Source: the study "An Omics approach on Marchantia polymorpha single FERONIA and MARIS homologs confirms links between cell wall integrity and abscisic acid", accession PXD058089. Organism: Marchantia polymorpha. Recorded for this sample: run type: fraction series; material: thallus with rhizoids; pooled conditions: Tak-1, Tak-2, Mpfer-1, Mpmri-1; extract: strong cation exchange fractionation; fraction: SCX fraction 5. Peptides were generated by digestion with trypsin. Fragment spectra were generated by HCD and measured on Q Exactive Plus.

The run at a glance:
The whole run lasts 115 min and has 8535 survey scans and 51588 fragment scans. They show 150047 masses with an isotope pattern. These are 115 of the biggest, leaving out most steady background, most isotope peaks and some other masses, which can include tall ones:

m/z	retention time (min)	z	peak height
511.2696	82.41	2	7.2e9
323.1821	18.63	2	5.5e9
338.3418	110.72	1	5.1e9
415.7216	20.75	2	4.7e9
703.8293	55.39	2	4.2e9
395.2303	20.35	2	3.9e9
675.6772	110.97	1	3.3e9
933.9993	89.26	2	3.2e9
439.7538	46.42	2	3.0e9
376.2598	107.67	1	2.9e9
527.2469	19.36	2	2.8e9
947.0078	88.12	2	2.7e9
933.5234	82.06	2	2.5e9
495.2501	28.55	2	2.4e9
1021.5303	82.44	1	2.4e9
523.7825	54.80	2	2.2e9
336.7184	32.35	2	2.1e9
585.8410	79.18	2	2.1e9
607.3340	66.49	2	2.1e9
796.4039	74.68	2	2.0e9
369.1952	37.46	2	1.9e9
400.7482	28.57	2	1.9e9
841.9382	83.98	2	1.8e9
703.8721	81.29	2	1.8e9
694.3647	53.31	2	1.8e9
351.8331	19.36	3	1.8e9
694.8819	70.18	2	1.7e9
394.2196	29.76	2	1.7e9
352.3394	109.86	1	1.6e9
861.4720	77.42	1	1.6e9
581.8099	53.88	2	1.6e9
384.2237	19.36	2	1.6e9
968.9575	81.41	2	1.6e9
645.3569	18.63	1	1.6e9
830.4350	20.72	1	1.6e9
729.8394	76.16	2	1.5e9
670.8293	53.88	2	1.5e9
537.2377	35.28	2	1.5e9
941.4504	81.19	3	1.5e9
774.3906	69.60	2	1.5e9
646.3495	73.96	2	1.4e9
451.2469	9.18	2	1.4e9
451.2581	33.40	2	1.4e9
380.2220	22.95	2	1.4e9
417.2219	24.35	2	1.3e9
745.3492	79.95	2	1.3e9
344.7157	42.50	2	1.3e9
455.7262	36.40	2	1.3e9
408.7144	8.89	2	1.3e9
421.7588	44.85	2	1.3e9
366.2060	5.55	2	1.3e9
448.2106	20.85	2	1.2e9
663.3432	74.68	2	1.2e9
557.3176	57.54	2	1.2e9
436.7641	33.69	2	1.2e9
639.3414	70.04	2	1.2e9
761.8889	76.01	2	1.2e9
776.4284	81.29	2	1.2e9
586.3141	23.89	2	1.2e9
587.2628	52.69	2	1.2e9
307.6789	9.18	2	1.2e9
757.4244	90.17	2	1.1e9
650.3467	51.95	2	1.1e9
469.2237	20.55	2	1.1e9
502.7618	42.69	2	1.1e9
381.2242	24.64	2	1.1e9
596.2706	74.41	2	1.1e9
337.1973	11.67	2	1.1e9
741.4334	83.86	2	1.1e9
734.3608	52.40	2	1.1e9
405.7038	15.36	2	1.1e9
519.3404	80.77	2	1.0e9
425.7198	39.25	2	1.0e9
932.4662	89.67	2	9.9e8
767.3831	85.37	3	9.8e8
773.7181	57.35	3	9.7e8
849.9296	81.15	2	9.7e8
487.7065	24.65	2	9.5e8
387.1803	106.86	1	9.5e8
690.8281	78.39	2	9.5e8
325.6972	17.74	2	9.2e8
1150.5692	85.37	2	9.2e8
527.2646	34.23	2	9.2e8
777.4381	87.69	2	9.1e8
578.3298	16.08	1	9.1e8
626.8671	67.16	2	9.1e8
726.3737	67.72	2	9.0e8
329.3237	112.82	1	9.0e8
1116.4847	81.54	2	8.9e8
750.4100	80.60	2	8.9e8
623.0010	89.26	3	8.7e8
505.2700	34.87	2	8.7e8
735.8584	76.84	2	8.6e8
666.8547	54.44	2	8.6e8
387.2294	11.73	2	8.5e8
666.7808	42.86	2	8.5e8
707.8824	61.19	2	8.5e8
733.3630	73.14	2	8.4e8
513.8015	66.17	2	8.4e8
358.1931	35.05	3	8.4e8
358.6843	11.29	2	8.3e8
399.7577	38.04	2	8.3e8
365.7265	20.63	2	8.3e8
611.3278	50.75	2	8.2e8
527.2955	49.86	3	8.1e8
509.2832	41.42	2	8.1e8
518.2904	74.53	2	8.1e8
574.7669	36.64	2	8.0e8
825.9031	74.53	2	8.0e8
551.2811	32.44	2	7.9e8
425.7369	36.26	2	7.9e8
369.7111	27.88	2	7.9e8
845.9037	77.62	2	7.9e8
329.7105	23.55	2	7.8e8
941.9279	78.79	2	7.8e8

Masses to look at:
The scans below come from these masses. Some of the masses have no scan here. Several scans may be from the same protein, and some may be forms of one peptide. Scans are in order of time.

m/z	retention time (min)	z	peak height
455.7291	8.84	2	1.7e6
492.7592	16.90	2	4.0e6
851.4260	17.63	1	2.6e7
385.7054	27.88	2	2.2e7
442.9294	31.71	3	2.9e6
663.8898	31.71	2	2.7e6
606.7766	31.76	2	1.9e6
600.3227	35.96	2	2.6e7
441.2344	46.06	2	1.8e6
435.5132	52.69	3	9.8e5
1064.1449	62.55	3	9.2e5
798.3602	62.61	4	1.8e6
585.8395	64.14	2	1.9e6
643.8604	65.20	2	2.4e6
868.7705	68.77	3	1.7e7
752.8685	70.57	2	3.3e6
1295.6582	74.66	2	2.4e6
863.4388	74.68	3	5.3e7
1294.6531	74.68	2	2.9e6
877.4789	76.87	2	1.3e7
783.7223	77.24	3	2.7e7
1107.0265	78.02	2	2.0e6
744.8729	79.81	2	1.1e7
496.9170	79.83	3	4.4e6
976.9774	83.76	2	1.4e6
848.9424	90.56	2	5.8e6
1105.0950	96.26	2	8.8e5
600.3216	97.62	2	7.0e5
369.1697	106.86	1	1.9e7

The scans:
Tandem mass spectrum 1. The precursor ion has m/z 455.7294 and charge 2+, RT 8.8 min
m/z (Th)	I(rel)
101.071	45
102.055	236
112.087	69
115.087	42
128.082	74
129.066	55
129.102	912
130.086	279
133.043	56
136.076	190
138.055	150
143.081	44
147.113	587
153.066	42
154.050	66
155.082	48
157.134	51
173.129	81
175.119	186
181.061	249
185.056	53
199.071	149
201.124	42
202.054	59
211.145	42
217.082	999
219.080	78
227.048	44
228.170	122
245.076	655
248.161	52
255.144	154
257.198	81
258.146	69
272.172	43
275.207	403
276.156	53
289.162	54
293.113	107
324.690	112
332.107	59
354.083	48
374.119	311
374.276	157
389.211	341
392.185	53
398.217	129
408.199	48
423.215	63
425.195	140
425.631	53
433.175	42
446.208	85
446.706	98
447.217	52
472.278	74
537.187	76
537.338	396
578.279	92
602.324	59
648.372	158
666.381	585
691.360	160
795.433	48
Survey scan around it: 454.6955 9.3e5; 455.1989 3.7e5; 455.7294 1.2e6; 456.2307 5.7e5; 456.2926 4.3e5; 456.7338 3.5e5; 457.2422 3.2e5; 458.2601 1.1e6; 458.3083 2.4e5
Candidate sequences:
1. DEEYVKK: 99%
Protein: Tyrosinase copper-binding domain-containing protein (AXG93_4831s1370, A0A176WB99)
Ions assigned: 147.113 y1 | 275.207 y2 | 374.276 y3 | 537.338 y4 | 666.381 y5 | 398.217 y6++ | 245.076 b2 | 374.119 b3 | 537.187 b4 | 129.102 y1-H2O | 130.086 y1-NH3 | 257.198 y2-H2O | 648.372 y5-H2O | 324.690 y5-H2O++ | 389.211 y6-H2O++ | 217.082 a2 | 447.217 precursor-NH3++ | 228.170 int. VK | 293.113 int. EY | 392.185 int. EYV | 102.055 imm. E | 136.076 imm. Y

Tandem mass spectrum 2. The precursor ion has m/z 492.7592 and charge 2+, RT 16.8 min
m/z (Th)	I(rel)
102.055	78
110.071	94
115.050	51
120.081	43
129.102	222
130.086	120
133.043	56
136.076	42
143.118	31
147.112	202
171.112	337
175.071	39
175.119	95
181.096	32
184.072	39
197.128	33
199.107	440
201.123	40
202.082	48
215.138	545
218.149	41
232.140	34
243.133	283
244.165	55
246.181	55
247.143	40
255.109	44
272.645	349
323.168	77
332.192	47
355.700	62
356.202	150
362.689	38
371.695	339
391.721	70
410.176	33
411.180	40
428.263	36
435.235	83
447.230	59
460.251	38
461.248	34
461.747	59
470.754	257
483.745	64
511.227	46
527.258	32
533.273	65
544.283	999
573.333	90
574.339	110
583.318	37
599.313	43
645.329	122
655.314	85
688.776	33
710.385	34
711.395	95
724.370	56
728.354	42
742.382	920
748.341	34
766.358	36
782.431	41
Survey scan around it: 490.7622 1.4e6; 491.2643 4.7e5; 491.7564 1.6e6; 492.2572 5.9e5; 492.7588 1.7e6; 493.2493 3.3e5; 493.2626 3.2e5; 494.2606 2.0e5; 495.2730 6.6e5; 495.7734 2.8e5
Candidate sequences:
1. IEPTPSQGR: 99%
Protein: Tyrosinase copper-binding domain-containing protein (AXG93_4831s1370, A0A176WB99)
Ions assigned: 175.119 y1 | 232.140 y2 | 447.230 y4 | 544.283 y5 | 272.645 y5++ | 645.329 y6 | 323.168 y6++ | 742.382 y7 | 371.695 y7++ | 243.133 b2 | 527.258 y5-NH3 | 724.370 y7-H2O | 362.689 y7-H2O++ | 215.138 a2 | 171.112 int. PT-CO | 181.096 int. PT-H2O | 199.107 int. PT | 102.055 imm. E

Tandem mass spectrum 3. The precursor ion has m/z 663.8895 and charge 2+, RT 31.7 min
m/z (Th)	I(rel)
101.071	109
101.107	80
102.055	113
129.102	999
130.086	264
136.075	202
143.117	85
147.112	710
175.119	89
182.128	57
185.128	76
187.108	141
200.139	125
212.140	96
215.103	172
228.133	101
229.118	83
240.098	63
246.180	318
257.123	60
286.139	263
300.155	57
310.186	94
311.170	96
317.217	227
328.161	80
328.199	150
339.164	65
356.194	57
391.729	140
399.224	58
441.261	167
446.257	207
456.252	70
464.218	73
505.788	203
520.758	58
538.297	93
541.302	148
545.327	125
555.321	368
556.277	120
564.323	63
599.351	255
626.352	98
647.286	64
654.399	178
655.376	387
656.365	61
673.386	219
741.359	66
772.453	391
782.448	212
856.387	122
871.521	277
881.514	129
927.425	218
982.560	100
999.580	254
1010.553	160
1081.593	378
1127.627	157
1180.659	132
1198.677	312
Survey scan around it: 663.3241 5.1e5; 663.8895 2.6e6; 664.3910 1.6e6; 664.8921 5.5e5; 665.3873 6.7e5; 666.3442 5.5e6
Candidate sequences:
1. KAQQVVQVEAVK: 99%
Protein: Nucleoid-associated protein (AXG93_2752s1560, A0A176VUT9)
Ions assigned: 147.112 y1 | 246.180 y2 | 317.217 y3 | 446.257 y4 | 545.327 y5 | 673.386 y6 | 772.453 y7 | 871.521 y8 | 999.580 y9 | 1127.627 y10 | 564.323 y10++ | 1198.677 y11 | 200.139 b2 | 328.199 b3 | 456.252 b4 | 555.321 b5 | 654.399 b6 | 782.448 b7 | 391.729 b7++ | 881.514 b8 | 441.261 b8++ | 1010.553 b9 | 505.788 b9++ | 1081.593 b10 | 541.302 b10++ | 1180.659 b11 | 129.102 y1-H2O | 130.086 y1-NH3 | 656.365 y6-NH3 | 982.560 y9-NH3 | 182.128 b2-H2O | 310.186 b3-H2O | 311.170 b3-NH3 | 538.297 b5-NH3 | 101.107 a1 | 655.376 precursor-NH3++ | 228.133 int. QV | 229.118 int. VE | 257.123 int. QQ | 300.155 int. VEA | 328.161 int. AQQ | 356.194 int. QQV | 101.071 imm. Q | 102.055 imm. E
Likely co-fragmented peptide: DVALADEHASAAR (2+, m/z 663.33): 175.119 y1 | 215.103 b2 | 286.139 b3 | 399.224 b4 | 741.359 y7 | 856.387 y8 | 927.425 y9

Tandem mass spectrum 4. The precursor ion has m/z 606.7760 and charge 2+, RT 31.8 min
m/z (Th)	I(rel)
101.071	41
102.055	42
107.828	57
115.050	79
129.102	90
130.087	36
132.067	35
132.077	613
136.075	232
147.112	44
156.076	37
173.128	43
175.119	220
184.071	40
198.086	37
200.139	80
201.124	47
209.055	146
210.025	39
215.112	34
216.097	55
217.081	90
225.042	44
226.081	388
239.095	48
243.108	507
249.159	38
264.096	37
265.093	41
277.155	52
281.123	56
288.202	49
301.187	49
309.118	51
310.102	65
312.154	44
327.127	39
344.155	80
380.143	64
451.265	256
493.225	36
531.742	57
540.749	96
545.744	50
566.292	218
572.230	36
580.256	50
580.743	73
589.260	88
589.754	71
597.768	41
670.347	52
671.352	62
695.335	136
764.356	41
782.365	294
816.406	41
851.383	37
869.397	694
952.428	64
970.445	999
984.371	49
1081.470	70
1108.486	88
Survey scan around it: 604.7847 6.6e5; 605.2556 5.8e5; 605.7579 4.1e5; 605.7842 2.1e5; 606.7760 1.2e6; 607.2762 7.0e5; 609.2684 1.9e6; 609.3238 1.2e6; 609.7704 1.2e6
Candidate sequences:
1. NQTSSEDYLR: 99%
Protein: histone deacetylase (Mp_3g02110, A0AAF6AWI5)
Ions assigned: 175.119 y1 | 288.202 y2 | 451.265 y3 | 566.292 y4 | 695.335 y5 | 782.365 y6 | 869.397 y7 | 970.445 y8 | 243.108 b2 | 344.155 b3 | 764.356 y6-H2O | 851.383 y7-H2O | 952.428 y8-H2O | 1081.470 y9-NH3 | 540.749 y9-H2O++ | 226.081 b2-NH3 | 327.127 b3-NH3 | 215.112 a2 | 597.768 precursor-H2O++ | 217.081 int. SE | 249.159 int. YL-CO | 277.155 int. YL | 101.071 imm. Q | 102.055 imm. E | 136.075 imm. Y

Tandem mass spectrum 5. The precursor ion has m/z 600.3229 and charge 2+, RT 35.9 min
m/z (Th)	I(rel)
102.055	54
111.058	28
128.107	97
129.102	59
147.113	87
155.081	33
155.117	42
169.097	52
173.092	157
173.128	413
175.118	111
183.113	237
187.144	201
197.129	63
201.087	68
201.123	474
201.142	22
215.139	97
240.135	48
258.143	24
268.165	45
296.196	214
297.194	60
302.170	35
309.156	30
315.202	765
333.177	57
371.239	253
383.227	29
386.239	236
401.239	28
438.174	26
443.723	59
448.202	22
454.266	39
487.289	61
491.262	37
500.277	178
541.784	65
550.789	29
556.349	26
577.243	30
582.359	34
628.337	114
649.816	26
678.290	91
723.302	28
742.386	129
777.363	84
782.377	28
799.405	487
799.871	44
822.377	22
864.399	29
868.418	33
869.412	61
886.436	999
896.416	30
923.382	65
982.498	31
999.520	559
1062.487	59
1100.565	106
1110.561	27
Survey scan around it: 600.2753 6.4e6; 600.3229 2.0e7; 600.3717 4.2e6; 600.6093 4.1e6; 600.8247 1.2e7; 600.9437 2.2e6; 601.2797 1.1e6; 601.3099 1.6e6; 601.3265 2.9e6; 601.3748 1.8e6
Candidate sequences:
1. VTLSGNQEPVR: 99%
Protein: Nucleoid-associated protein (AXG93_2752s1560, A0A176VUT9)
Ions assigned: 175.118 y1 | 371.239 y3 | 500.277 y4 | 628.337 y5 | 742.386 y6 | 799.405 y7 | 886.436 y8 | 443.723 y8++ | 999.520 y9 | 1100.565 y10 | 550.789 y10++ | 201.123 b2 | 401.239 b4 | 782.377 y7-NH3 | 868.418 y8-H2O | 869.412 y8-NH3 | 982.498 y9-NH3 | 491.262 y9-H2O++ | 541.784 y10-H2O++ | 183.113 b2-H2O | 296.196 b3-H2O | 383.227 b4-H2O | 173.128 a2 | 187.144 int. TL-CO | 197.129 int. PV | 215.139 int. TL | 240.135 int. LSG-H2O | 258.143 int. LSG | 302.170 int. TLS | 102.055 imm. E
Likely co-fragmented peptide: AEGENHVDAVVTEDGEK (3+, m/z 600.27): 147.113 y1 | 201.087 b2 | 333.177 y3 | 448.202 y4 | 577.243 y5 | 678.290 y6 | 777.363 y7 | 923.382 b9 | 1062.487 y10

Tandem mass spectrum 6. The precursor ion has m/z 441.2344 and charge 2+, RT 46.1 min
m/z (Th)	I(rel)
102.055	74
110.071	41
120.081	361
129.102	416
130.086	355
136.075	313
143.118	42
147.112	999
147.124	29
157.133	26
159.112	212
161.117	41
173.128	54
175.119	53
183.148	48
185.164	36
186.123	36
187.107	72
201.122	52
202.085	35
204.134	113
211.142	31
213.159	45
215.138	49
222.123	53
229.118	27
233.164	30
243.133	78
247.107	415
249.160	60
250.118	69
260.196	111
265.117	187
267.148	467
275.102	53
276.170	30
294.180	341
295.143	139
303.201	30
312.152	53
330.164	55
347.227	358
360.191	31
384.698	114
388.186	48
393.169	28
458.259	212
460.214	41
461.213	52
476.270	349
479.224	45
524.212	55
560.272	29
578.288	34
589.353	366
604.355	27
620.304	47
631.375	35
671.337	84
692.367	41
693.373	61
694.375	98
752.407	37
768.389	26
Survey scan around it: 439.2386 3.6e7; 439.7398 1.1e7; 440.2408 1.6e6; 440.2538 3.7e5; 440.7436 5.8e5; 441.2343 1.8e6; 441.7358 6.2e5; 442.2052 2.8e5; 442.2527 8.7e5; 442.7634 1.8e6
Candidate sequences:
1. EYLESLK: 99%
Protein: histone deacetylase (Mp_3g02110, A0AAF6AWI5)
Ions assigned: 147.112 y1 | 260.196 y2 | 347.227 y3 | 476.270 y4 | 589.353 y5 | 129.102 y1-H2O | 130.086 y1-NH3 | 458.259 y4-H2O | 275.102 b2-H2O | 388.186 b3-H2O | 102.055 a1 | 265.117 a2 | 173.128 int. SL-CO | 201.122 int. SL | 215.138 int. LE-CO | 243.133 int. LE | 312.152 int. LES-H2O | 330.164 int. LES | 136.075 imm. Y

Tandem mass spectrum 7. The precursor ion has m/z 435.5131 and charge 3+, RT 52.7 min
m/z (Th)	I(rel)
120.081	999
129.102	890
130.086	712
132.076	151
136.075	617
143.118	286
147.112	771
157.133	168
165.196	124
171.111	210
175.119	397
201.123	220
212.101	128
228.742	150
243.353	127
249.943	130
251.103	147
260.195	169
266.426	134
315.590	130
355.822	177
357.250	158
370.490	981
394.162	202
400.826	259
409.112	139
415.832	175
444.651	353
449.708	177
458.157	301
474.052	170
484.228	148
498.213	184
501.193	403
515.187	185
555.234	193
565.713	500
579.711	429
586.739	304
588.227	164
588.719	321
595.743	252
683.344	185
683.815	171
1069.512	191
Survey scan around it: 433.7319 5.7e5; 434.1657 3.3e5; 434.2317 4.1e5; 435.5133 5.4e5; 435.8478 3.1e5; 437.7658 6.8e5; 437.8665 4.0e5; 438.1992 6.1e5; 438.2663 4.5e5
Candidate sequences: unknown

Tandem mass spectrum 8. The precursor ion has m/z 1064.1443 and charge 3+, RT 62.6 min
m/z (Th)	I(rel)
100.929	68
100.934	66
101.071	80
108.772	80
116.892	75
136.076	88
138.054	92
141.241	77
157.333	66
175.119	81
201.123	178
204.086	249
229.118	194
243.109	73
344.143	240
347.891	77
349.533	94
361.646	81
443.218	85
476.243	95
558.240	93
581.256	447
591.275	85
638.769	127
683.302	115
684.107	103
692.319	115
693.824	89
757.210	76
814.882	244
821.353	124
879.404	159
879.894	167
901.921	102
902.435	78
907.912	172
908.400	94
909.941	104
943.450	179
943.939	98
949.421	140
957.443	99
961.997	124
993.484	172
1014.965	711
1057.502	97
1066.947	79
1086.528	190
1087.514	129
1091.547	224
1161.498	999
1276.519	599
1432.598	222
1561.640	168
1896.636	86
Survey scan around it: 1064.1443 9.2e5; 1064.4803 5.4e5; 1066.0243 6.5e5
Candidate sequences:
1. VEDVDKGKGEAEELEEGVDPDQETDETAR isolated at M+1: 99%
Protein: Uncharacterized protein (AXG93_4530s1060, A0A176VUC5)
Ions assigned: 175.119 y1 | 476.243 y4 | 591.275 y5 | 692.319 y6 | 821.353 y7 | 949.421 y8 | 1161.498 y10 | 581.256 y10++ | 1276.519 y11 | 638.769 y11++ | 1432.598 y13 | 1561.640 y14 | 1066.947 y19++ | 229.118 b2 | 344.143 b3 | 443.218 b4 | 558.240 b5 | 1057.502 b10 | 693.824 b13++ | 814.882 b15++ | 879.404 b16++ | 907.912 b17++ | 957.443 b18++ | 1014.965 b19++ | 201.123 a2 | 101.071 imm. Q

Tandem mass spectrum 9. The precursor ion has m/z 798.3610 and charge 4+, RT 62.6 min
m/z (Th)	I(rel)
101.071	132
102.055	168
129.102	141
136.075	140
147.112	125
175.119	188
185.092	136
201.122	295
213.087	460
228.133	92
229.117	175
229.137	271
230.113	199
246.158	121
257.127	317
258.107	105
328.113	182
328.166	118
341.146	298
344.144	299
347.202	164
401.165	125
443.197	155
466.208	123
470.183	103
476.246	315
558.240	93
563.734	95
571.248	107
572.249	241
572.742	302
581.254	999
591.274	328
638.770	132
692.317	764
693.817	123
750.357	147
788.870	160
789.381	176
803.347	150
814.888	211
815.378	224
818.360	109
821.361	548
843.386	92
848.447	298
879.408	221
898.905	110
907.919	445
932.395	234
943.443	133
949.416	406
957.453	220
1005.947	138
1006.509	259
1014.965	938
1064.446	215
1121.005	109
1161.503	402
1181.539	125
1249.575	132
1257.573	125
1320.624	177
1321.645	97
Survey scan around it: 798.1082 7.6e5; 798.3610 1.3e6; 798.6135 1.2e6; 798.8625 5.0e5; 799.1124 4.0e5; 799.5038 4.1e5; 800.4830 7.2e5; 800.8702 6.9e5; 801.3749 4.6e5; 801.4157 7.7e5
Candidate sequences:
1. VEDVDKGKGEAEELEEGVDPDQETDETAR isolated at M+1: 99%
Protein: Uncharacterized protein (AXG93_4530s1060, A0A176VUC5)
Ions assigned: 175.119 y1 | 246.158 y2 | 347.202 y3 | 476.246 y4 | 591.274 y5 | 692.317 y6 | 821.361 y7 | 949.416 y8 | 1064.446 y9 | 1161.503 y10 | 581.254 y10++ | 638.770 y11++ | 229.117 b2 | 344.144 b3 | 558.240 b5 | 1257.573 b12 | 693.817 b13++ | 750.357 b14++ | 814.888 b15++ | 879.408 b16++ | 907.919 b17++ | 957.453 b18++ | 1014.965 b19++ | 1121.005 b21++ | 1249.575 b23++ | 230.113 y4-NH3++ | 803.347 y7-H2O | 932.395 y8-NH3 | 466.208 y8-H2O++ | 572.249 y10-H2O++ | 572.742 y10-NH3++ | 898.905 b17-H2O++ | 1005.947 b19-H2O++ | 201.122 a2 | 185.092 int. DP-CO | 213.087 int. DP | 258.107 int. QE | 328.113 int. DPD | 341.146 int. PDQ | 401.165 int. EGVD | 101.071 imm. Q | 102.055 imm. E

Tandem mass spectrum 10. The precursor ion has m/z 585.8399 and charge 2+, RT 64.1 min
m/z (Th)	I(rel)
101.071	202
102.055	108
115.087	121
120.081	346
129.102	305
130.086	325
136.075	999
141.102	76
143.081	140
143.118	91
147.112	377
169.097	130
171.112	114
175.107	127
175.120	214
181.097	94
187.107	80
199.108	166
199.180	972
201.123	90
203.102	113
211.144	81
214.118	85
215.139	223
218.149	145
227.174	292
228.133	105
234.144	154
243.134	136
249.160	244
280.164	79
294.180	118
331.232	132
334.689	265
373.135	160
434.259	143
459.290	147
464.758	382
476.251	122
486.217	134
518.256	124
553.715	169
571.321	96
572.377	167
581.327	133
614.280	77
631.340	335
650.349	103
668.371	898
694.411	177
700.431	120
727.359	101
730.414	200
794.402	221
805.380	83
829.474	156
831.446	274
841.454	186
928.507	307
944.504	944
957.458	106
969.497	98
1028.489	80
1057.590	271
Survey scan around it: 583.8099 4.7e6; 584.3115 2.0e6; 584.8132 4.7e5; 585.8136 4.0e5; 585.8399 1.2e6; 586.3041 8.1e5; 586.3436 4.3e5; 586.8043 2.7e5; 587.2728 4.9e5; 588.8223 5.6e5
Candidate sequences:
1. ILDEQLQIAK: 99%
Protein: histone deacetylase (Mp_3g02110, A0AAF6AWI5)
Ions assigned: 147.112 y1 | 218.149 y2 | 331.232 y3 | 459.290 y4 | 572.377 y5 | 700.431 y6 | 829.474 y7 | 944.504 y8 | 1057.590 y9 | 227.174 b2 | 129.102 y1-H2O | 130.086 y1-NH3 | 201.123 y2-NH3 | 199.180 a2 | 373.135 int. DEQ | 486.217 int. LDEQ | 101.071 imm. Q | 102.055 imm. E

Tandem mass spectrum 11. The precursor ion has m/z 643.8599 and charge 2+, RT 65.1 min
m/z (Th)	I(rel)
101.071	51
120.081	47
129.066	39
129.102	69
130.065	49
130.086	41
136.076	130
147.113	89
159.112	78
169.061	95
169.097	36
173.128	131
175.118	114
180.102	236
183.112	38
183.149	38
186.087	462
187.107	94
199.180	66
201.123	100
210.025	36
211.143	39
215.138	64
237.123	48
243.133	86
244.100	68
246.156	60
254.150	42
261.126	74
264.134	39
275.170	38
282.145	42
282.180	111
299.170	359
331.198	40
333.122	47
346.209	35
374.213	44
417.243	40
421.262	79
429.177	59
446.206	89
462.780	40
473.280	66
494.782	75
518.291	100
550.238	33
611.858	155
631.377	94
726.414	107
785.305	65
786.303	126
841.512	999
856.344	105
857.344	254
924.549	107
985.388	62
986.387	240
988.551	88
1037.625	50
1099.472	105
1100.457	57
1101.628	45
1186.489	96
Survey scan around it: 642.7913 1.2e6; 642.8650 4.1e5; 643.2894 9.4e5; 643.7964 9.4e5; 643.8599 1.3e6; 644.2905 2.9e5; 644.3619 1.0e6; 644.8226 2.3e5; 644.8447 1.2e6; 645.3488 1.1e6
Candidate sequences:
1. GQLM(ox)PLLTAAGAK: 99%
Protein: Glutaredoxin domain-containing protein (Mp_5g17290, A0AAF6BJA5)
Ions assigned: 147.113 y1 | 275.170 y3 | 346.209 y4 | 417.243 y5 | 518.291 y6 | 631.377 y7 | 841.512 y9 | 421.262 y9++ | 988.551 y10 | 494.782 y10++ | 1101.628 y11 | 186.087 b2 | 299.170 b3 | 446.206 b4 | 129.102 y1-H2O | 130.086 y1-NH3 | 201.123 y2-NH3 | 924.549 y10-CH4SO | 462.780 y10-CH4SO++ | 169.061 b2-NH3 | 282.145 b3-NH3 | 429.177 b4-NH3 | 611.858 precursor-CH4SO++ | 129.066 int. AG | 183.149 int. PL-CO | 211.143 int. PL | 215.138 int. LT | 261.126 int. LM(ox) | 101.071 imm. Q

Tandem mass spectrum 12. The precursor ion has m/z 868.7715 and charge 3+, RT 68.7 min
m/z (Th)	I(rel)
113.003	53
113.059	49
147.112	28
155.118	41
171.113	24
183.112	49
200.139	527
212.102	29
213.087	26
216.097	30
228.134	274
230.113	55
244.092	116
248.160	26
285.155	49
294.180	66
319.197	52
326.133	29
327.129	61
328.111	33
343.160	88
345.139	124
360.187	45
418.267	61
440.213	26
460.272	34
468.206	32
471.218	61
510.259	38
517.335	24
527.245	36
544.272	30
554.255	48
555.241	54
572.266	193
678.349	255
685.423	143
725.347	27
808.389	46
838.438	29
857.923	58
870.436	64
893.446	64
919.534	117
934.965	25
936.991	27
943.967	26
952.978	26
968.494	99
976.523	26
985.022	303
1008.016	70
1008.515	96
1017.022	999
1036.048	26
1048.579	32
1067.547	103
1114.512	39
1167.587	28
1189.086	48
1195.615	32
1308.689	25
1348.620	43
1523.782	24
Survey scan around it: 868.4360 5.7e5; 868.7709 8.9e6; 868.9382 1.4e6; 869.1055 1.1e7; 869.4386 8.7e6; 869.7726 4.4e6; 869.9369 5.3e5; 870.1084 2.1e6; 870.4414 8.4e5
Candidate sequences:
1. NIDQTPPVSESQLM(ox)EPHPAVVATK: 99%
Protein: Uncharacterized protein (AXG93_3856s1250, A0A176VXW9)
Ions assigned: 147.112 y1 | 248.160 y2 | 319.197 y3 | 418.267 y4 | 517.335 y5 | 685.423 y7 | 919.534 y9 | 460.272 y9++ | 1048.579 y10 | 1195.615 y11 | 1308.689 y12 | 1523.782 y14 | 870.436 y16++ | 968.494 y18++ | 1017.022 y19++ | 1067.547 y20++ | 1189.086 y22++ | 228.134 b2 | 343.160 b3 | 471.218 b4 | 572.266 b5 | 838.438 y16-CH4SO++ | 985.022 y19-CH4SO++ | 1008.016 y19-H2O++ | 1008.515 y19-NH3++ | 326.133 b3-NH3 | 554.255 b5-H2O | 555.241 b5-NH3 | 200.139 a2 | 544.272 a5 | 171.113 int. AV | 212.102 int. QT-H2O | 216.097 int. SQ | 230.113 int. QT | 244.092 int. DQ | 294.180 int. PPV | 327.129 int. DQT-H2O | 345.139 int. DQT | 510.259 int. PPVSE

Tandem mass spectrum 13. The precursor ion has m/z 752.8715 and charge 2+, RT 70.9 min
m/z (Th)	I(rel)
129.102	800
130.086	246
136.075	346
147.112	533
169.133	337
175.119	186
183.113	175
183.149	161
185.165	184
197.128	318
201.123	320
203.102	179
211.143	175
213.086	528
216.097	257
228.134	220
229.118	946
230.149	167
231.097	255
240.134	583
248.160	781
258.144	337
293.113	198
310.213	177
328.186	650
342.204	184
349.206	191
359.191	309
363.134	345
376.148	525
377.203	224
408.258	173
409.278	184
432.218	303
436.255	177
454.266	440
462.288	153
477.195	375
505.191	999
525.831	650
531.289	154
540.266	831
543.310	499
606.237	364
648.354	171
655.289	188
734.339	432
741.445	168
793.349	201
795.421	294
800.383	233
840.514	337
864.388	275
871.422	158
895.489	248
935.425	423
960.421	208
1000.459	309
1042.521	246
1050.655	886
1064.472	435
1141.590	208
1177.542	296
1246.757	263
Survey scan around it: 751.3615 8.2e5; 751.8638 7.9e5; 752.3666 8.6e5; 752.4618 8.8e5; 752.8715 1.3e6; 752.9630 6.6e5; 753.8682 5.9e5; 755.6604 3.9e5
Candidate sequences:
1. VEVLEAAM(ox)DVGAER: 99%
Protein: Nucleoid-associated protein (AXG93_2752s1560, A0A176VUT9)
Ions assigned: 175.119 y1 | 432.218 y4 | 531.289 y5 | 793.349 y7 | 864.388 y8 | 935.425 y9 | 1064.472 y10 | 1177.542 y11 | 229.118 b2 | 328.186 b3 | 871.422 y9-CH4SO | 201.123 a2
Likely co-fragmented peptide: TNM(ox)VM(ox)VFGEITTK (2+, m/z 751.86): 147.112 y1 | 216.097 b2 | 248.160 y2 | 349.206 y3 | 363.134 b3 | 648.354 y6 | 795.421 y7

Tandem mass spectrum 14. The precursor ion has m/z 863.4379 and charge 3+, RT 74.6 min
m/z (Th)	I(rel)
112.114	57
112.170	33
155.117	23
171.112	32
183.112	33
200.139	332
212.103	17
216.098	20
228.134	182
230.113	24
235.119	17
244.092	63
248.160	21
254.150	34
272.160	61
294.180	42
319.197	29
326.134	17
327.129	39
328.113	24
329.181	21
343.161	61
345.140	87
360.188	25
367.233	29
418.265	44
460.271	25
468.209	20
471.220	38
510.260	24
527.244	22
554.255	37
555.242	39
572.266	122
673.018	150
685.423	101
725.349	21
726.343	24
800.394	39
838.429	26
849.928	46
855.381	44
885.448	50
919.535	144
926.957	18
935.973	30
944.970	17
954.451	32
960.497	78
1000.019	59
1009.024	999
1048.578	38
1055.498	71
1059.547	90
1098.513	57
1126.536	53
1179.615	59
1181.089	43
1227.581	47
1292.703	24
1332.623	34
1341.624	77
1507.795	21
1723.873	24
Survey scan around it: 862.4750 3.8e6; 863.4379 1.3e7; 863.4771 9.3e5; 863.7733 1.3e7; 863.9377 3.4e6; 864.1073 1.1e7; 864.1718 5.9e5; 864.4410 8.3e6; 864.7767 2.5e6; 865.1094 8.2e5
Against scan 12, the neutral mass is about 16.00 Da lighter. Recurring here: scan 12's b5, y2, y3, y4, y7, y9, y9++ and y10. Shifted by that mass, divided by the ion's charge: scan 12's y11 to 1179.615, y12 to 1292.703, y14 to 1507.795, y18++ to 960.497, y19++ to 1009.024.
Candidate sequences:
1. NIDQTPPVSESQLMEPHPAVVATK: 99%
Protein: Uncharacterized protein (AXG93_3856s1250, A0A176VXW9)
Ions assigned: 248.160 y2 | 319.197 y3 | 418.265 y4 | 685.423 y7 | 919.535 y9 | 460.271 y9++ | 1048.578 y10 | 1179.615 y11 | 1292.703 y12 | 1507.795 y14 | 1723.873 y16 | 960.497 y18++ | 1009.024 y19++ | 1059.547 y20++ | 1181.089 y22++ | 228.134 b2 | 343.161 b3 | 471.220 b4 | 572.266 b5 | 1000.019 y19-H2O++ | 326.134 b3-NH3 | 554.255 b5-H2O | 555.242 b5-NH3 | 200.139 a2 | 212.103 int. QT-H2O | 216.098 int. SQ | 230.113 int. QT | 235.119 int. PH | 244.092 int. DQ | 294.180 int. PPV | 327.129 int. DQT-H2O | 329.181 int. SQL | 345.140 int. DQT | 367.233 int. PAVV
Likely co-fragmented peptide: GITINTATVEYETSAR (2+, m/z 863.44): 171.112 b2 | 272.160 b3 | 726.343 y6 | 855.381 y7 | 954.451 y8 | 1055.498 y9 | 1126.536 y10 | 1227.581 y11 | 1341.624 y12

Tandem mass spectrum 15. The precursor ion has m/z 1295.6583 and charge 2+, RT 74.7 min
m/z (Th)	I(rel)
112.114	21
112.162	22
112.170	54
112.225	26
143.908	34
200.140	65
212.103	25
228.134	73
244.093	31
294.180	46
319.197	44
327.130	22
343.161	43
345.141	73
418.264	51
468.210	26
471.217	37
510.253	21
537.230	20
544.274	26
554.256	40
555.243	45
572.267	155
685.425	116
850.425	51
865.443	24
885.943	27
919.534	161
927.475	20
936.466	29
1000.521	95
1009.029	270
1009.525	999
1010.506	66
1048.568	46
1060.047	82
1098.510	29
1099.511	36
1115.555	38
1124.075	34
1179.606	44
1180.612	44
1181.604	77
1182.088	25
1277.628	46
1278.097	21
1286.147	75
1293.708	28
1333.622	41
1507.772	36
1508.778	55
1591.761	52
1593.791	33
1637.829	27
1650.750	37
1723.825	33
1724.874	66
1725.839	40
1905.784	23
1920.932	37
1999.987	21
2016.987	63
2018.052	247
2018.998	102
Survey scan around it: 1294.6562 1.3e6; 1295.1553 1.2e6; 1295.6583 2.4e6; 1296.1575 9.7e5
Candidate sequences:
1. NIDQTPPVSESQ(deam)LMEPHPAVVATK isolated at M+1: 90%
Protein: Uncharacterized protein (AXG93_3856s1250, A0A176VXW9)
Ions assigned: 319.197 y3 | 418.264 y4 | 685.425 y7 | 919.534 y9 | 1048.568 y10 | 1179.606 y11 | 1508.778 y14 | 1637.829 y15 | 1724.874 y16 | 2018.052 y19 | 1009.525 y19++ | 1060.047 y20++ | 1124.075 y21++ | 1181.604 y22++ | 228.134 b2 | 343.161 b3 | 471.217 b4 | 572.267 b5 | 865.443 b8 | 1999.987 y19-H2O | 1000.521 y19-H2O++ | 1115.555 y21-NH3++ | 554.256 b5-H2O | 555.243 b5-NH3 | 200.140 a2 | 544.274 a5 | 1286.147 precursor-H2O++ | 244.093 int. DQ | 294.180 int. PPV | 327.130 int. DQT-H2O | 345.141 int. DQT | 510.253 int. PPVSE | 1180.612 y11 13C

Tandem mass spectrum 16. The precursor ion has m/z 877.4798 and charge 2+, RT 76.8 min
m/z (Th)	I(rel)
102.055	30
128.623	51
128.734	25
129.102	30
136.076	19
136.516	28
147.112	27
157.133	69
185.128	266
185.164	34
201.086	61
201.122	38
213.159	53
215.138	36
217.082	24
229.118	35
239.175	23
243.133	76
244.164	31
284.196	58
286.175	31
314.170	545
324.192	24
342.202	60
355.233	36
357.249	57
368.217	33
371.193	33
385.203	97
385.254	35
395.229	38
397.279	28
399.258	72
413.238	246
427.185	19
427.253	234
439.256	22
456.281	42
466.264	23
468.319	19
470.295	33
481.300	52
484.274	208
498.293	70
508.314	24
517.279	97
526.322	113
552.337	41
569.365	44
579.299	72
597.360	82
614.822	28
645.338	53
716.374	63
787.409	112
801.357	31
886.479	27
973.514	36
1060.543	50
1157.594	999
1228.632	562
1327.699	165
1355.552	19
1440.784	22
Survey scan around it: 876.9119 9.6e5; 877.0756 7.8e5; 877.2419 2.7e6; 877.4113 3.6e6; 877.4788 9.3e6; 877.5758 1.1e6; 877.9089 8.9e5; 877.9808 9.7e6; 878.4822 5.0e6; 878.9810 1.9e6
Candidate sequences:
1. IAELVAPSSVAAQC(cam)PLK: 99%
Protein: Uncharacterized protein (AXG93_3856s1250, A0A176VXW9)
Ions assigned: 147.112 y1 | 357.249 y3 | 517.279 y4 | 645.338 y5 | 716.374 y6 | 787.409 y7 | 886.479 y8 | 973.514 y9 | 1060.543 y10 | 1157.594 y11 | 579.299 y11++ | 1228.632 y12 | 614.822 y12++ | 1327.699 y13 | 1440.784 y14 | 185.128 b2 | 314.170 b3 | 427.253 b4 | 526.322 b5 | 597.360 b6 | 129.102 y1-H2O | 508.314 b5-H2O | 157.133 a2 | 286.175 a3 | 399.258 a4 | 569.365 a6 | 185.164 int. LV-CO | 201.086 int. AE | 213.159 int. LV | 215.138 int. EL-CO | 243.133 int. EL | 284.196 int. LVA | 324.192 int. ELV-H2O | 342.202 int. ELV | 371.193 int. PSSV | 413.238 int. AELV | 102.055 imm. E

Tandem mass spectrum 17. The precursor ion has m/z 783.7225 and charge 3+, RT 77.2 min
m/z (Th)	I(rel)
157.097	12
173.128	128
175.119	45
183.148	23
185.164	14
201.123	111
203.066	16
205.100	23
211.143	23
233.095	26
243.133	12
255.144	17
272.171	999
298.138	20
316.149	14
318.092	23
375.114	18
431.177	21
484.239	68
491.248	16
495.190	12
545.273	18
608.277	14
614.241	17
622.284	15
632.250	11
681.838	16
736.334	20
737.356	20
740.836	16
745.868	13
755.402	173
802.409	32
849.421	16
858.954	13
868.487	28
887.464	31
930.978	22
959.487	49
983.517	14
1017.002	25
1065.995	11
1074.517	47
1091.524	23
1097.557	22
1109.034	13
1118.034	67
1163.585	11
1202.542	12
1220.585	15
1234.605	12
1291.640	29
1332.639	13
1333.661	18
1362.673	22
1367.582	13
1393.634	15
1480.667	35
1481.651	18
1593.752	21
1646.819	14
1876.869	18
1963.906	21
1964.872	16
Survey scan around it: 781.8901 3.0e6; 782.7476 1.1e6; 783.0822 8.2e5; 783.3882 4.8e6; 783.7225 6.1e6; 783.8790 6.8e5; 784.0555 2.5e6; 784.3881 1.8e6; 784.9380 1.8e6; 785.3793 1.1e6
Candidate sequences:
1. ISDDGSGLLQAGHNDIPLTGDPR isolated at M+1: 99%
Protein: Uncharacterized protein (AXG93_3856s1250, A0A176VXW9)
Ions assigned: 175.119 y1 | 272.171 y2 | 755.402 y7 | 868.487 y8 | 983.517 y9 | 1097.557 y10 | 1234.605 y11 | 1291.640 y12 | 1362.673 y13 | 681.838 y13++ | 745.868 y14++ | 802.409 y15++ | 858.954 y16++ | 887.464 y17++ | 930.978 y18++ | 959.487 y19++ | 1017.002 y20++ | 1074.517 y21++ | 1118.034 y22++ | 201.123 b2 | 316.149 b3 | 431.177 b4 | 632.250 b7 | 1480.667 b15 | 740.836 b15++ | 1593.752 b16 | 255.144 y2-NH3 | 737.356 y14-NH3++ | 1065.995 y21-NH3++ | 1109.034 y22-H2O++ | 298.138 b3-H2O | 614.241 b7-H2O | 173.128 a2 | 183.148 int. IP-CO | 203.066 int. SD | 211.143 int. IP | 318.092 int. SDD | 375.114 int. SDDG | 484.239 int. PLTGD

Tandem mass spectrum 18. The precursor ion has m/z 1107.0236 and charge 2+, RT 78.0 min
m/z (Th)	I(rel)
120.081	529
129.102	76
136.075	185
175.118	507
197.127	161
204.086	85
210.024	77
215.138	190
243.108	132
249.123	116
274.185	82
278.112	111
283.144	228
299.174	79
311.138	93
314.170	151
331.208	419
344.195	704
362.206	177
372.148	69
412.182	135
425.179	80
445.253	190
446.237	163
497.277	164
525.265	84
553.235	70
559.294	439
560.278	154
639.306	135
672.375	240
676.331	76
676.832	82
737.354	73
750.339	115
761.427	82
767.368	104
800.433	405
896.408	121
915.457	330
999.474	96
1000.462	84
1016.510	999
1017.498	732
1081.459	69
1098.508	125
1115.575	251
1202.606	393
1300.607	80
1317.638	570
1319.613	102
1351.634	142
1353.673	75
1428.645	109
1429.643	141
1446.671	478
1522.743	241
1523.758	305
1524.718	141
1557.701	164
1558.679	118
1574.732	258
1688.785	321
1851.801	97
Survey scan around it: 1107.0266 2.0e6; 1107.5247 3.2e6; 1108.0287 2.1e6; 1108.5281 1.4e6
Candidate sequences:
1. ITFYNQEDSVTDQLNNGVR: 99%
Protein: Phosphatidylinositol-specific phospholipase C X domain-containing protein (Mp_1g11610, A0AAF6AP25)
Ions assigned: 175.118 y1 | 274.185 y2 | 331.208 y3 | 445.253 y4 | 559.294 y5 | 672.375 y6 | 800.433 y7 | 915.457 y8 | 1016.510 y9 | 1115.575 y10 | 1202.606 y11 | 1317.638 y12 | 1446.671 y13 | 1574.732 y14 | 1688.785 y15 | 215.138 b2 | 362.206 b3 | 525.265 b4 | 639.306 b5 | 767.368 b6 | 896.408 b7 | 999.474 y9-NH3 | 1300.607 y12-NH3 | 1429.643 y13-NH3 | 1557.701 y14-NH3 | 197.127 b2-H2O | 344.195 b3-H2O | 750.339 b6-NH3 | 1098.508 precursor-NH3++ | 243.108 int. NQ | 249.123 int. TF | 278.112 int. YN | 283.144 int. FY-CO | 311.138 int. FY | 372.148 int. NQE | 412.182 int. TFY | 425.179 int. FYN | 553.235 int. FYNQ | 120.081 imm. F | 136.075 imm. Y

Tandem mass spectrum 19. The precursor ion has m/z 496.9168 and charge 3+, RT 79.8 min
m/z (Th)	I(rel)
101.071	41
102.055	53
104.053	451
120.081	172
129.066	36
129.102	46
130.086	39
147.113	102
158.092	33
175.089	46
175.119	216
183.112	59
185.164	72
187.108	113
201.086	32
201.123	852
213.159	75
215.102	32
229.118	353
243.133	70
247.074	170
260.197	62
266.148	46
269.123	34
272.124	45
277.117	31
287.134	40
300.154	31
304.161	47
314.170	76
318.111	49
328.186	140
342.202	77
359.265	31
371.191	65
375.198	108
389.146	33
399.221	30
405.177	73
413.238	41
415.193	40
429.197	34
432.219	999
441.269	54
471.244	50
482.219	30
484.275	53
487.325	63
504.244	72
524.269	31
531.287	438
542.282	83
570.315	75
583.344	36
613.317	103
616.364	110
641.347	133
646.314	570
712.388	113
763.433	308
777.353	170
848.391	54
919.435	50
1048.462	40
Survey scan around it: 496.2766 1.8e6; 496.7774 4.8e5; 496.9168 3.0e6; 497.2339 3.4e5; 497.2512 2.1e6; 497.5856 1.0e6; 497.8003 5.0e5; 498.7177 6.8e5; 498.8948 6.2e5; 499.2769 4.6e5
Relative to scan 13, the neutral mass is about 16.00 Da lighter. The peaks in common include scan 13's b2, b3, y1, y4 and y5. Shifted by that mass: scan 13's y7 to 777.353, y8 to 848.391, y9 to 919.435, y10 to 1048.462.
Candidate sequences:
1. VEVLEAAMDVGAER: 99%
Protein: Nucleoid-associated protein (AXG93_2752s1560, A0A176VUT9)
Ions assigned: 175.119 y1 | 304.161 y2 | 375.198 y3 | 432.219 y4 | 531.287 y5 | 266.148 y5++ | 646.314 y6 | 777.353 y7 | 848.391 y8 | 919.435 y9 | 1048.462 y10 | 229.118 b2 | 328.186 b3 | 441.269 b4 | 570.315 b5 | 641.347 b6 | 712.388 b7 | 158.092 y1-NH3 | 287.134 y2-NH3 | 415.193 y4-NH3 | 201.123 a2 | 101.071 int. GA-CO | 129.066 int. GA | 185.164 int. VL-CO | 187.108 int. DV-CO | 201.086 int. EA | 213.159 int. VL | 215.102 int. DV | 243.133 int. LE | 247.074 int. MD | 272.124 int. EAA | 314.170 int. LEA | 318.111 int. AMD | 342.202 int. EVL | 389.146 int. AAMD | 413.238 int. VLEA | 471.244 int. EVLE | 102.055 imm. E | 104.053 imm. M

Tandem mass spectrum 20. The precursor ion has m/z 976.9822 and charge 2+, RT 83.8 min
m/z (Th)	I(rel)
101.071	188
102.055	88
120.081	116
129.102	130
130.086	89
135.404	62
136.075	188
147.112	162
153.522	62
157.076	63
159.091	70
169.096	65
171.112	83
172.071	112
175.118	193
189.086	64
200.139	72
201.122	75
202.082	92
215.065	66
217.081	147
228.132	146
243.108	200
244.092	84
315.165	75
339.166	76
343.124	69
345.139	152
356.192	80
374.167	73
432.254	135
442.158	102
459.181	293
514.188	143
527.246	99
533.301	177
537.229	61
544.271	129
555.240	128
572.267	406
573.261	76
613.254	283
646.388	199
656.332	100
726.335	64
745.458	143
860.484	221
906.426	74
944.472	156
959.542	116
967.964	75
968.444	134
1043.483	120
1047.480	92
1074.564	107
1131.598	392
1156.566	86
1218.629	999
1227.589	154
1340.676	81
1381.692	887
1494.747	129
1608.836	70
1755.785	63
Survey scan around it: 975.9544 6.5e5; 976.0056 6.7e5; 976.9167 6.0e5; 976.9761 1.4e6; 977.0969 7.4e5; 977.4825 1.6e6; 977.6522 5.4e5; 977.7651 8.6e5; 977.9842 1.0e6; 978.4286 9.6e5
Candidate sequences:
1. SEQNLYSGDVDVLTSGLR: 99%
Protein: non-specific serine/threonine protein kinase (AXG93_464s1110, A0A176WQH4)
Ions assigned: 175.118 y1 | 432.254 y4 | 533.301 y5 | 646.388 y6 | 745.458 y7 | 860.484 y8 | 959.542 y9 | 1074.564 y10 | 1131.598 y11 | 1218.629 y12 | 1381.692 y13 | 1608.836 y15 | 217.081 b2 | 345.139 b3 | 459.181 b4 | 572.267 b5 | 442.158 b4-NH3 | 555.240 b5-NH3 | 189.086 a2 | 544.271 a5 | 967.964 precursor-H2O++ | 171.112 int. GL | 200.139 int. NL-CO | 228.132 int. NL | 243.108 int. QN | 356.192 int. QNL | 101.071 imm. Q | 102.055 imm. E | 136.075 imm. Y

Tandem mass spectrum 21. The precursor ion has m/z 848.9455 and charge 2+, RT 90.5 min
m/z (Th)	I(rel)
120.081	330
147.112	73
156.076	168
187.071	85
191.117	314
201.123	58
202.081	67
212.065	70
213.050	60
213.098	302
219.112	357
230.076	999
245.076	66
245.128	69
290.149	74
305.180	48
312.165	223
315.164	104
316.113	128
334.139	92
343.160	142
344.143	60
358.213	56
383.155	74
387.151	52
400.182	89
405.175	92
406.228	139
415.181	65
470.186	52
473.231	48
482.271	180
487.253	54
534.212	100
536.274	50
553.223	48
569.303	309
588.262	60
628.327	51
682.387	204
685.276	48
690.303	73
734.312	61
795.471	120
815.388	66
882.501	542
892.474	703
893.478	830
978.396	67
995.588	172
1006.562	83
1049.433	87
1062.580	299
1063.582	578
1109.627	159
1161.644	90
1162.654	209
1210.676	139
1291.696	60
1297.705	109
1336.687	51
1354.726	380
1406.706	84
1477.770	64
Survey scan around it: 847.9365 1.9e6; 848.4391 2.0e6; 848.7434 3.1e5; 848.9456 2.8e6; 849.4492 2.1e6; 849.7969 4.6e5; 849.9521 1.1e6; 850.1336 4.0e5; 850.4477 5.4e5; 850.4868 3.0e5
Candidate sequences:
1. DNIGSTNISLLSGIVGH: 99%
Protein: Uncharacterized protein (AXG93_3856s1250, A0A176VXW9)
Ions assigned: 156.076 y1 | 213.098 y2 | 312.165 y3 | 482.271 y5 | 569.303 y6 | 682.387 y7 | 795.471 y8 | 882.501 y9 | 995.588 y10 | 1109.627 y11 | 1210.676 y12 | 1297.705 y13 | 1354.726 y14 | 230.076 b2 | 343.160 b3 | 400.182 b4 | 588.262 b6 | 815.388 b8 | 212.065 b2-H2O | 213.050 b2-NH3 | 383.155 b4-NH3 | 470.186 b5-NH3 | 685.276 b7-NH3 | 202.081 a2 | 315.164 a3 | 201.123 int. IS

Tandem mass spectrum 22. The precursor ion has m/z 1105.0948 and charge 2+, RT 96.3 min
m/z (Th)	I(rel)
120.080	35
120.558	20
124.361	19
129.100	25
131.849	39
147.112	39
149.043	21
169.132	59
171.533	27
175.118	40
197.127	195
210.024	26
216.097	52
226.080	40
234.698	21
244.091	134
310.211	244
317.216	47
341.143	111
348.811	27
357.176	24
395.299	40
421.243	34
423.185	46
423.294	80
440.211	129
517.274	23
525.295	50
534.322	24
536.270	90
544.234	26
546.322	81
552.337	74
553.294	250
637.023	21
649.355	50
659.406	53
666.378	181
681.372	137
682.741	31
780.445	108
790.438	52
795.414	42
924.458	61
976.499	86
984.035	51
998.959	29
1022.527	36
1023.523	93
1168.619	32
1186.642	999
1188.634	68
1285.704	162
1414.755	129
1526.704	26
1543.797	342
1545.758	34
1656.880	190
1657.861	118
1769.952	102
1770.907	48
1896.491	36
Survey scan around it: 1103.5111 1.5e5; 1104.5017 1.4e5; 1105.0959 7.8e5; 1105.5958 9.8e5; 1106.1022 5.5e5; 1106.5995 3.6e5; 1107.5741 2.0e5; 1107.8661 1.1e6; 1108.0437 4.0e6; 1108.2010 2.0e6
Candidate sequences:
1. NEPVLIEEVPLGEMIGTAGIK: 99%
Protein: Uncharacterized protein (AXG93_3856s1250, A0A176VXW9)
Ions assigned: 147.112 y1 | 317.216 y3 | 546.322 y6 | 659.406 y7 | 790.438 y8 | 976.499 y10 | 1186.642 y12 | 1285.704 y13 | 1414.755 y14 | 1543.797 y15 | 1656.880 y16 | 1769.952 y17 | 244.091 b2 | 341.143 b3 | 440.211 b4 | 553.294 b5 | 666.378 b6 | 795.414 b7 | 924.458 b8 | 1023.523 b9 | 129.100 y1-H2O | 1168.619 y12-H2O | 226.080 b2-H2O | 423.185 b4-NH3 | 536.270 b5-NH3 | 649.355 b6-NH3 | 216.097 a2 | 525.295 a5 | 169.132 int. PV-CO | 197.127 int. PV | 310.211 int. PVL | 423.294 int. PVLI | 552.337 int. PVLIE | 681.372 int. PVLIEE

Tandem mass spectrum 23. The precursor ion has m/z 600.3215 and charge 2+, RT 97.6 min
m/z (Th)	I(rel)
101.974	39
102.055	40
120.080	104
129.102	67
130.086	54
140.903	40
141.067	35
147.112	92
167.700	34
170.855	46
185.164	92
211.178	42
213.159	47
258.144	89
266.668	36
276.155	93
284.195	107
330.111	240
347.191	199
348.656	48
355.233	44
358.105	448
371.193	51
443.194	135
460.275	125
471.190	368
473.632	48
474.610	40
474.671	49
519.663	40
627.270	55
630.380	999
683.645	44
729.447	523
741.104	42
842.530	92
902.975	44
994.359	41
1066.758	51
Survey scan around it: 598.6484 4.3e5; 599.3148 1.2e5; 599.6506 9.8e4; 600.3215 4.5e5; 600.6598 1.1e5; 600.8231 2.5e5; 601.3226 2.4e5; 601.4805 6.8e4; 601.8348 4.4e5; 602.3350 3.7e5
Candidate sequences:
1. C(pyrocam)DVLVGLLAEK: 70%
Protein: Uncharacterized protein (AXG93_3856s1250, A0A176VXW9), if the peptide is right
Ions assigned: 147.112 y1 | 276.155 y2 | 347.191 y3 | 460.275 y4 | 630.380 y6 | 729.447 y7 | 842.530 y8 | 358.105 b3 | 471.190 b4 | 129.102 y1-H2O | 130.086 y1-NH3 | 258.144 y2-H2O | 330.111 a3 | 443.194 a4 | 185.164 int. VL-CO | 213.159 int. VL | 284.195 int. GLL | 355.233 int. GLLA | 102.055 imm. E

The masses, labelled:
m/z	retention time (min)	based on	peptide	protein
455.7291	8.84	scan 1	DEEYVKK	Tyrosinase copper-binding domain-containing protein (A0A176WB99)
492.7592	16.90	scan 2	IEPTPSQGR	Tyrosinase copper-binding domain-containing protein (A0A176WB99)
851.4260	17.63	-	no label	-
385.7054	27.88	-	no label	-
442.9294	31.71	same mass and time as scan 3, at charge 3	KAQQVVQVEAVK	Nucleoid-associated protein (A0A176VUT9)
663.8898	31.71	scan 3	KAQQVVQVEAVK	Nucleoid-associated protein (A0A176VUT9)
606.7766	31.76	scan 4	NQTSSEDYLR	histone deacetylase (A0AAF6AWI5)
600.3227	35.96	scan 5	VTLSGNQEPVR	Nucleoid-associated protein (A0A176VUT9)
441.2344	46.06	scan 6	EYLESLK	histone deacetylase (A0AAF6AWI5)
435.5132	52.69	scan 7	no label	-
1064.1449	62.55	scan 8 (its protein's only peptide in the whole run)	VEDVDKGKGEAEELEEGVDPDQETDETAR isolated at M+1	Uncharacterized protein (A0A176VUC5) (rests on one peptide)
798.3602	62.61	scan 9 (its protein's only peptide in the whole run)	VEDVDKGKGEAEELEEGVDPDQETDETAR isolated at M+1	Uncharacterized protein (A0A176VUC5) (rests on one peptide)
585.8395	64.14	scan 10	ILDEQLQIAK	histone deacetylase (A0AAF6AWI5)
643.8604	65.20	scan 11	GQLM(ox)PLLTAAGAK	Glutaredoxin domain-containing protein (A0AAF6BJA5)
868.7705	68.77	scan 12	NIDQTPPVSESQLM(ox)EPHPAVVATK	Uncharacterized protein (A0A176VXW9)
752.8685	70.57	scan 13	VEVLEAAM(ox)DVGAER	Nucleoid-associated protein (A0A176VUT9)
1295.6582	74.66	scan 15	NIDQTPPVSESQ(deam)LMEPHPAVVATK isolated at M+1	Uncharacterized protein (A0A176VXW9)
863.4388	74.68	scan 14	NIDQTPPVSESQLMEPHPAVVATK	Uncharacterized protein (A0A176VXW9)
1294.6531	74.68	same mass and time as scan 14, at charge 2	NIDQTPPVSESQLMEPHPAVVATK	Uncharacterized protein (A0A176VXW9)
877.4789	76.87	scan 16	IAELVAPSSVAAQC(cam)PLK	Uncharacterized protein (A0A176VXW9)
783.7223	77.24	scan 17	ISDDGSGLLQAGHNDIPLTGDPR isolated at M+1	Uncharacterized protein (A0A176VXW9)
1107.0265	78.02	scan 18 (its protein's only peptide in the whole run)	ITFYNQEDSVTDQLNNGVR	Phosphatidylinositol-specific phospholipase C X domain-containing protein (A0AAF6AP25) (rests on one peptide)
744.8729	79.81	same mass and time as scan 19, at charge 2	VEVLEAAMDVGAER	Nucleoid-associated protein (A0A176VUT9)
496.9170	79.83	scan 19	VEVLEAAMDVGAER	Nucleoid-associated protein (A0A176VUT9)
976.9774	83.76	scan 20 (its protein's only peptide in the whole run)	SEQNLYSGDVDVLTSGLR	non-specific serine/threonine protein kinase (A0A176WQH4) (rests on one peptide)
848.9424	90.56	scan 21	DNIGSTNISLLSGIVGH	Uncharacterized protein (A0A176VXW9)
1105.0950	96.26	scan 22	NEPVLIEEVPLGEMIGTAGIK	Uncharacterized protein (A0A176VXW9)
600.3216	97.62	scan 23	C(pyrocam)DVLVGLLAEK (uncertain)	Uncharacterized protein (A0A176VXW9), if the peptide is right
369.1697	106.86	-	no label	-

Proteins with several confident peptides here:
- Scans 1 and 2: 2 peptides of Tyrosinase copper-binding domain-containing protein (AXG93_4831s1370, A0A176WB99). These scans cover residues 252-258 and 602-610 of its 719 residues.
- Scans 3, 5, 13 and 19: 3 peptides of Nucleoid-associated protein (AXG93_2752s1560, A0A176VUT9). These scans cover residues 181-192 and 213-237 of its 282 residues.
- Scans 4, 6 and 10: 3 peptides of histone deacetylase (Mp_3g02110, A0AAF6AWI5). These scans cover residues 126-132 and 274-293 of its 381 residues.
- Scans 12, 14, 15, 16, 17, 21 and 22: 5 peptides of Uncharacterized protein (AXG93_3856s1250, A0A176VXW9). These scans cover residues 212-235, 276-292, 345-367, 478-494 and 537-557 of its 766 residues. Scan 23 may belong here too.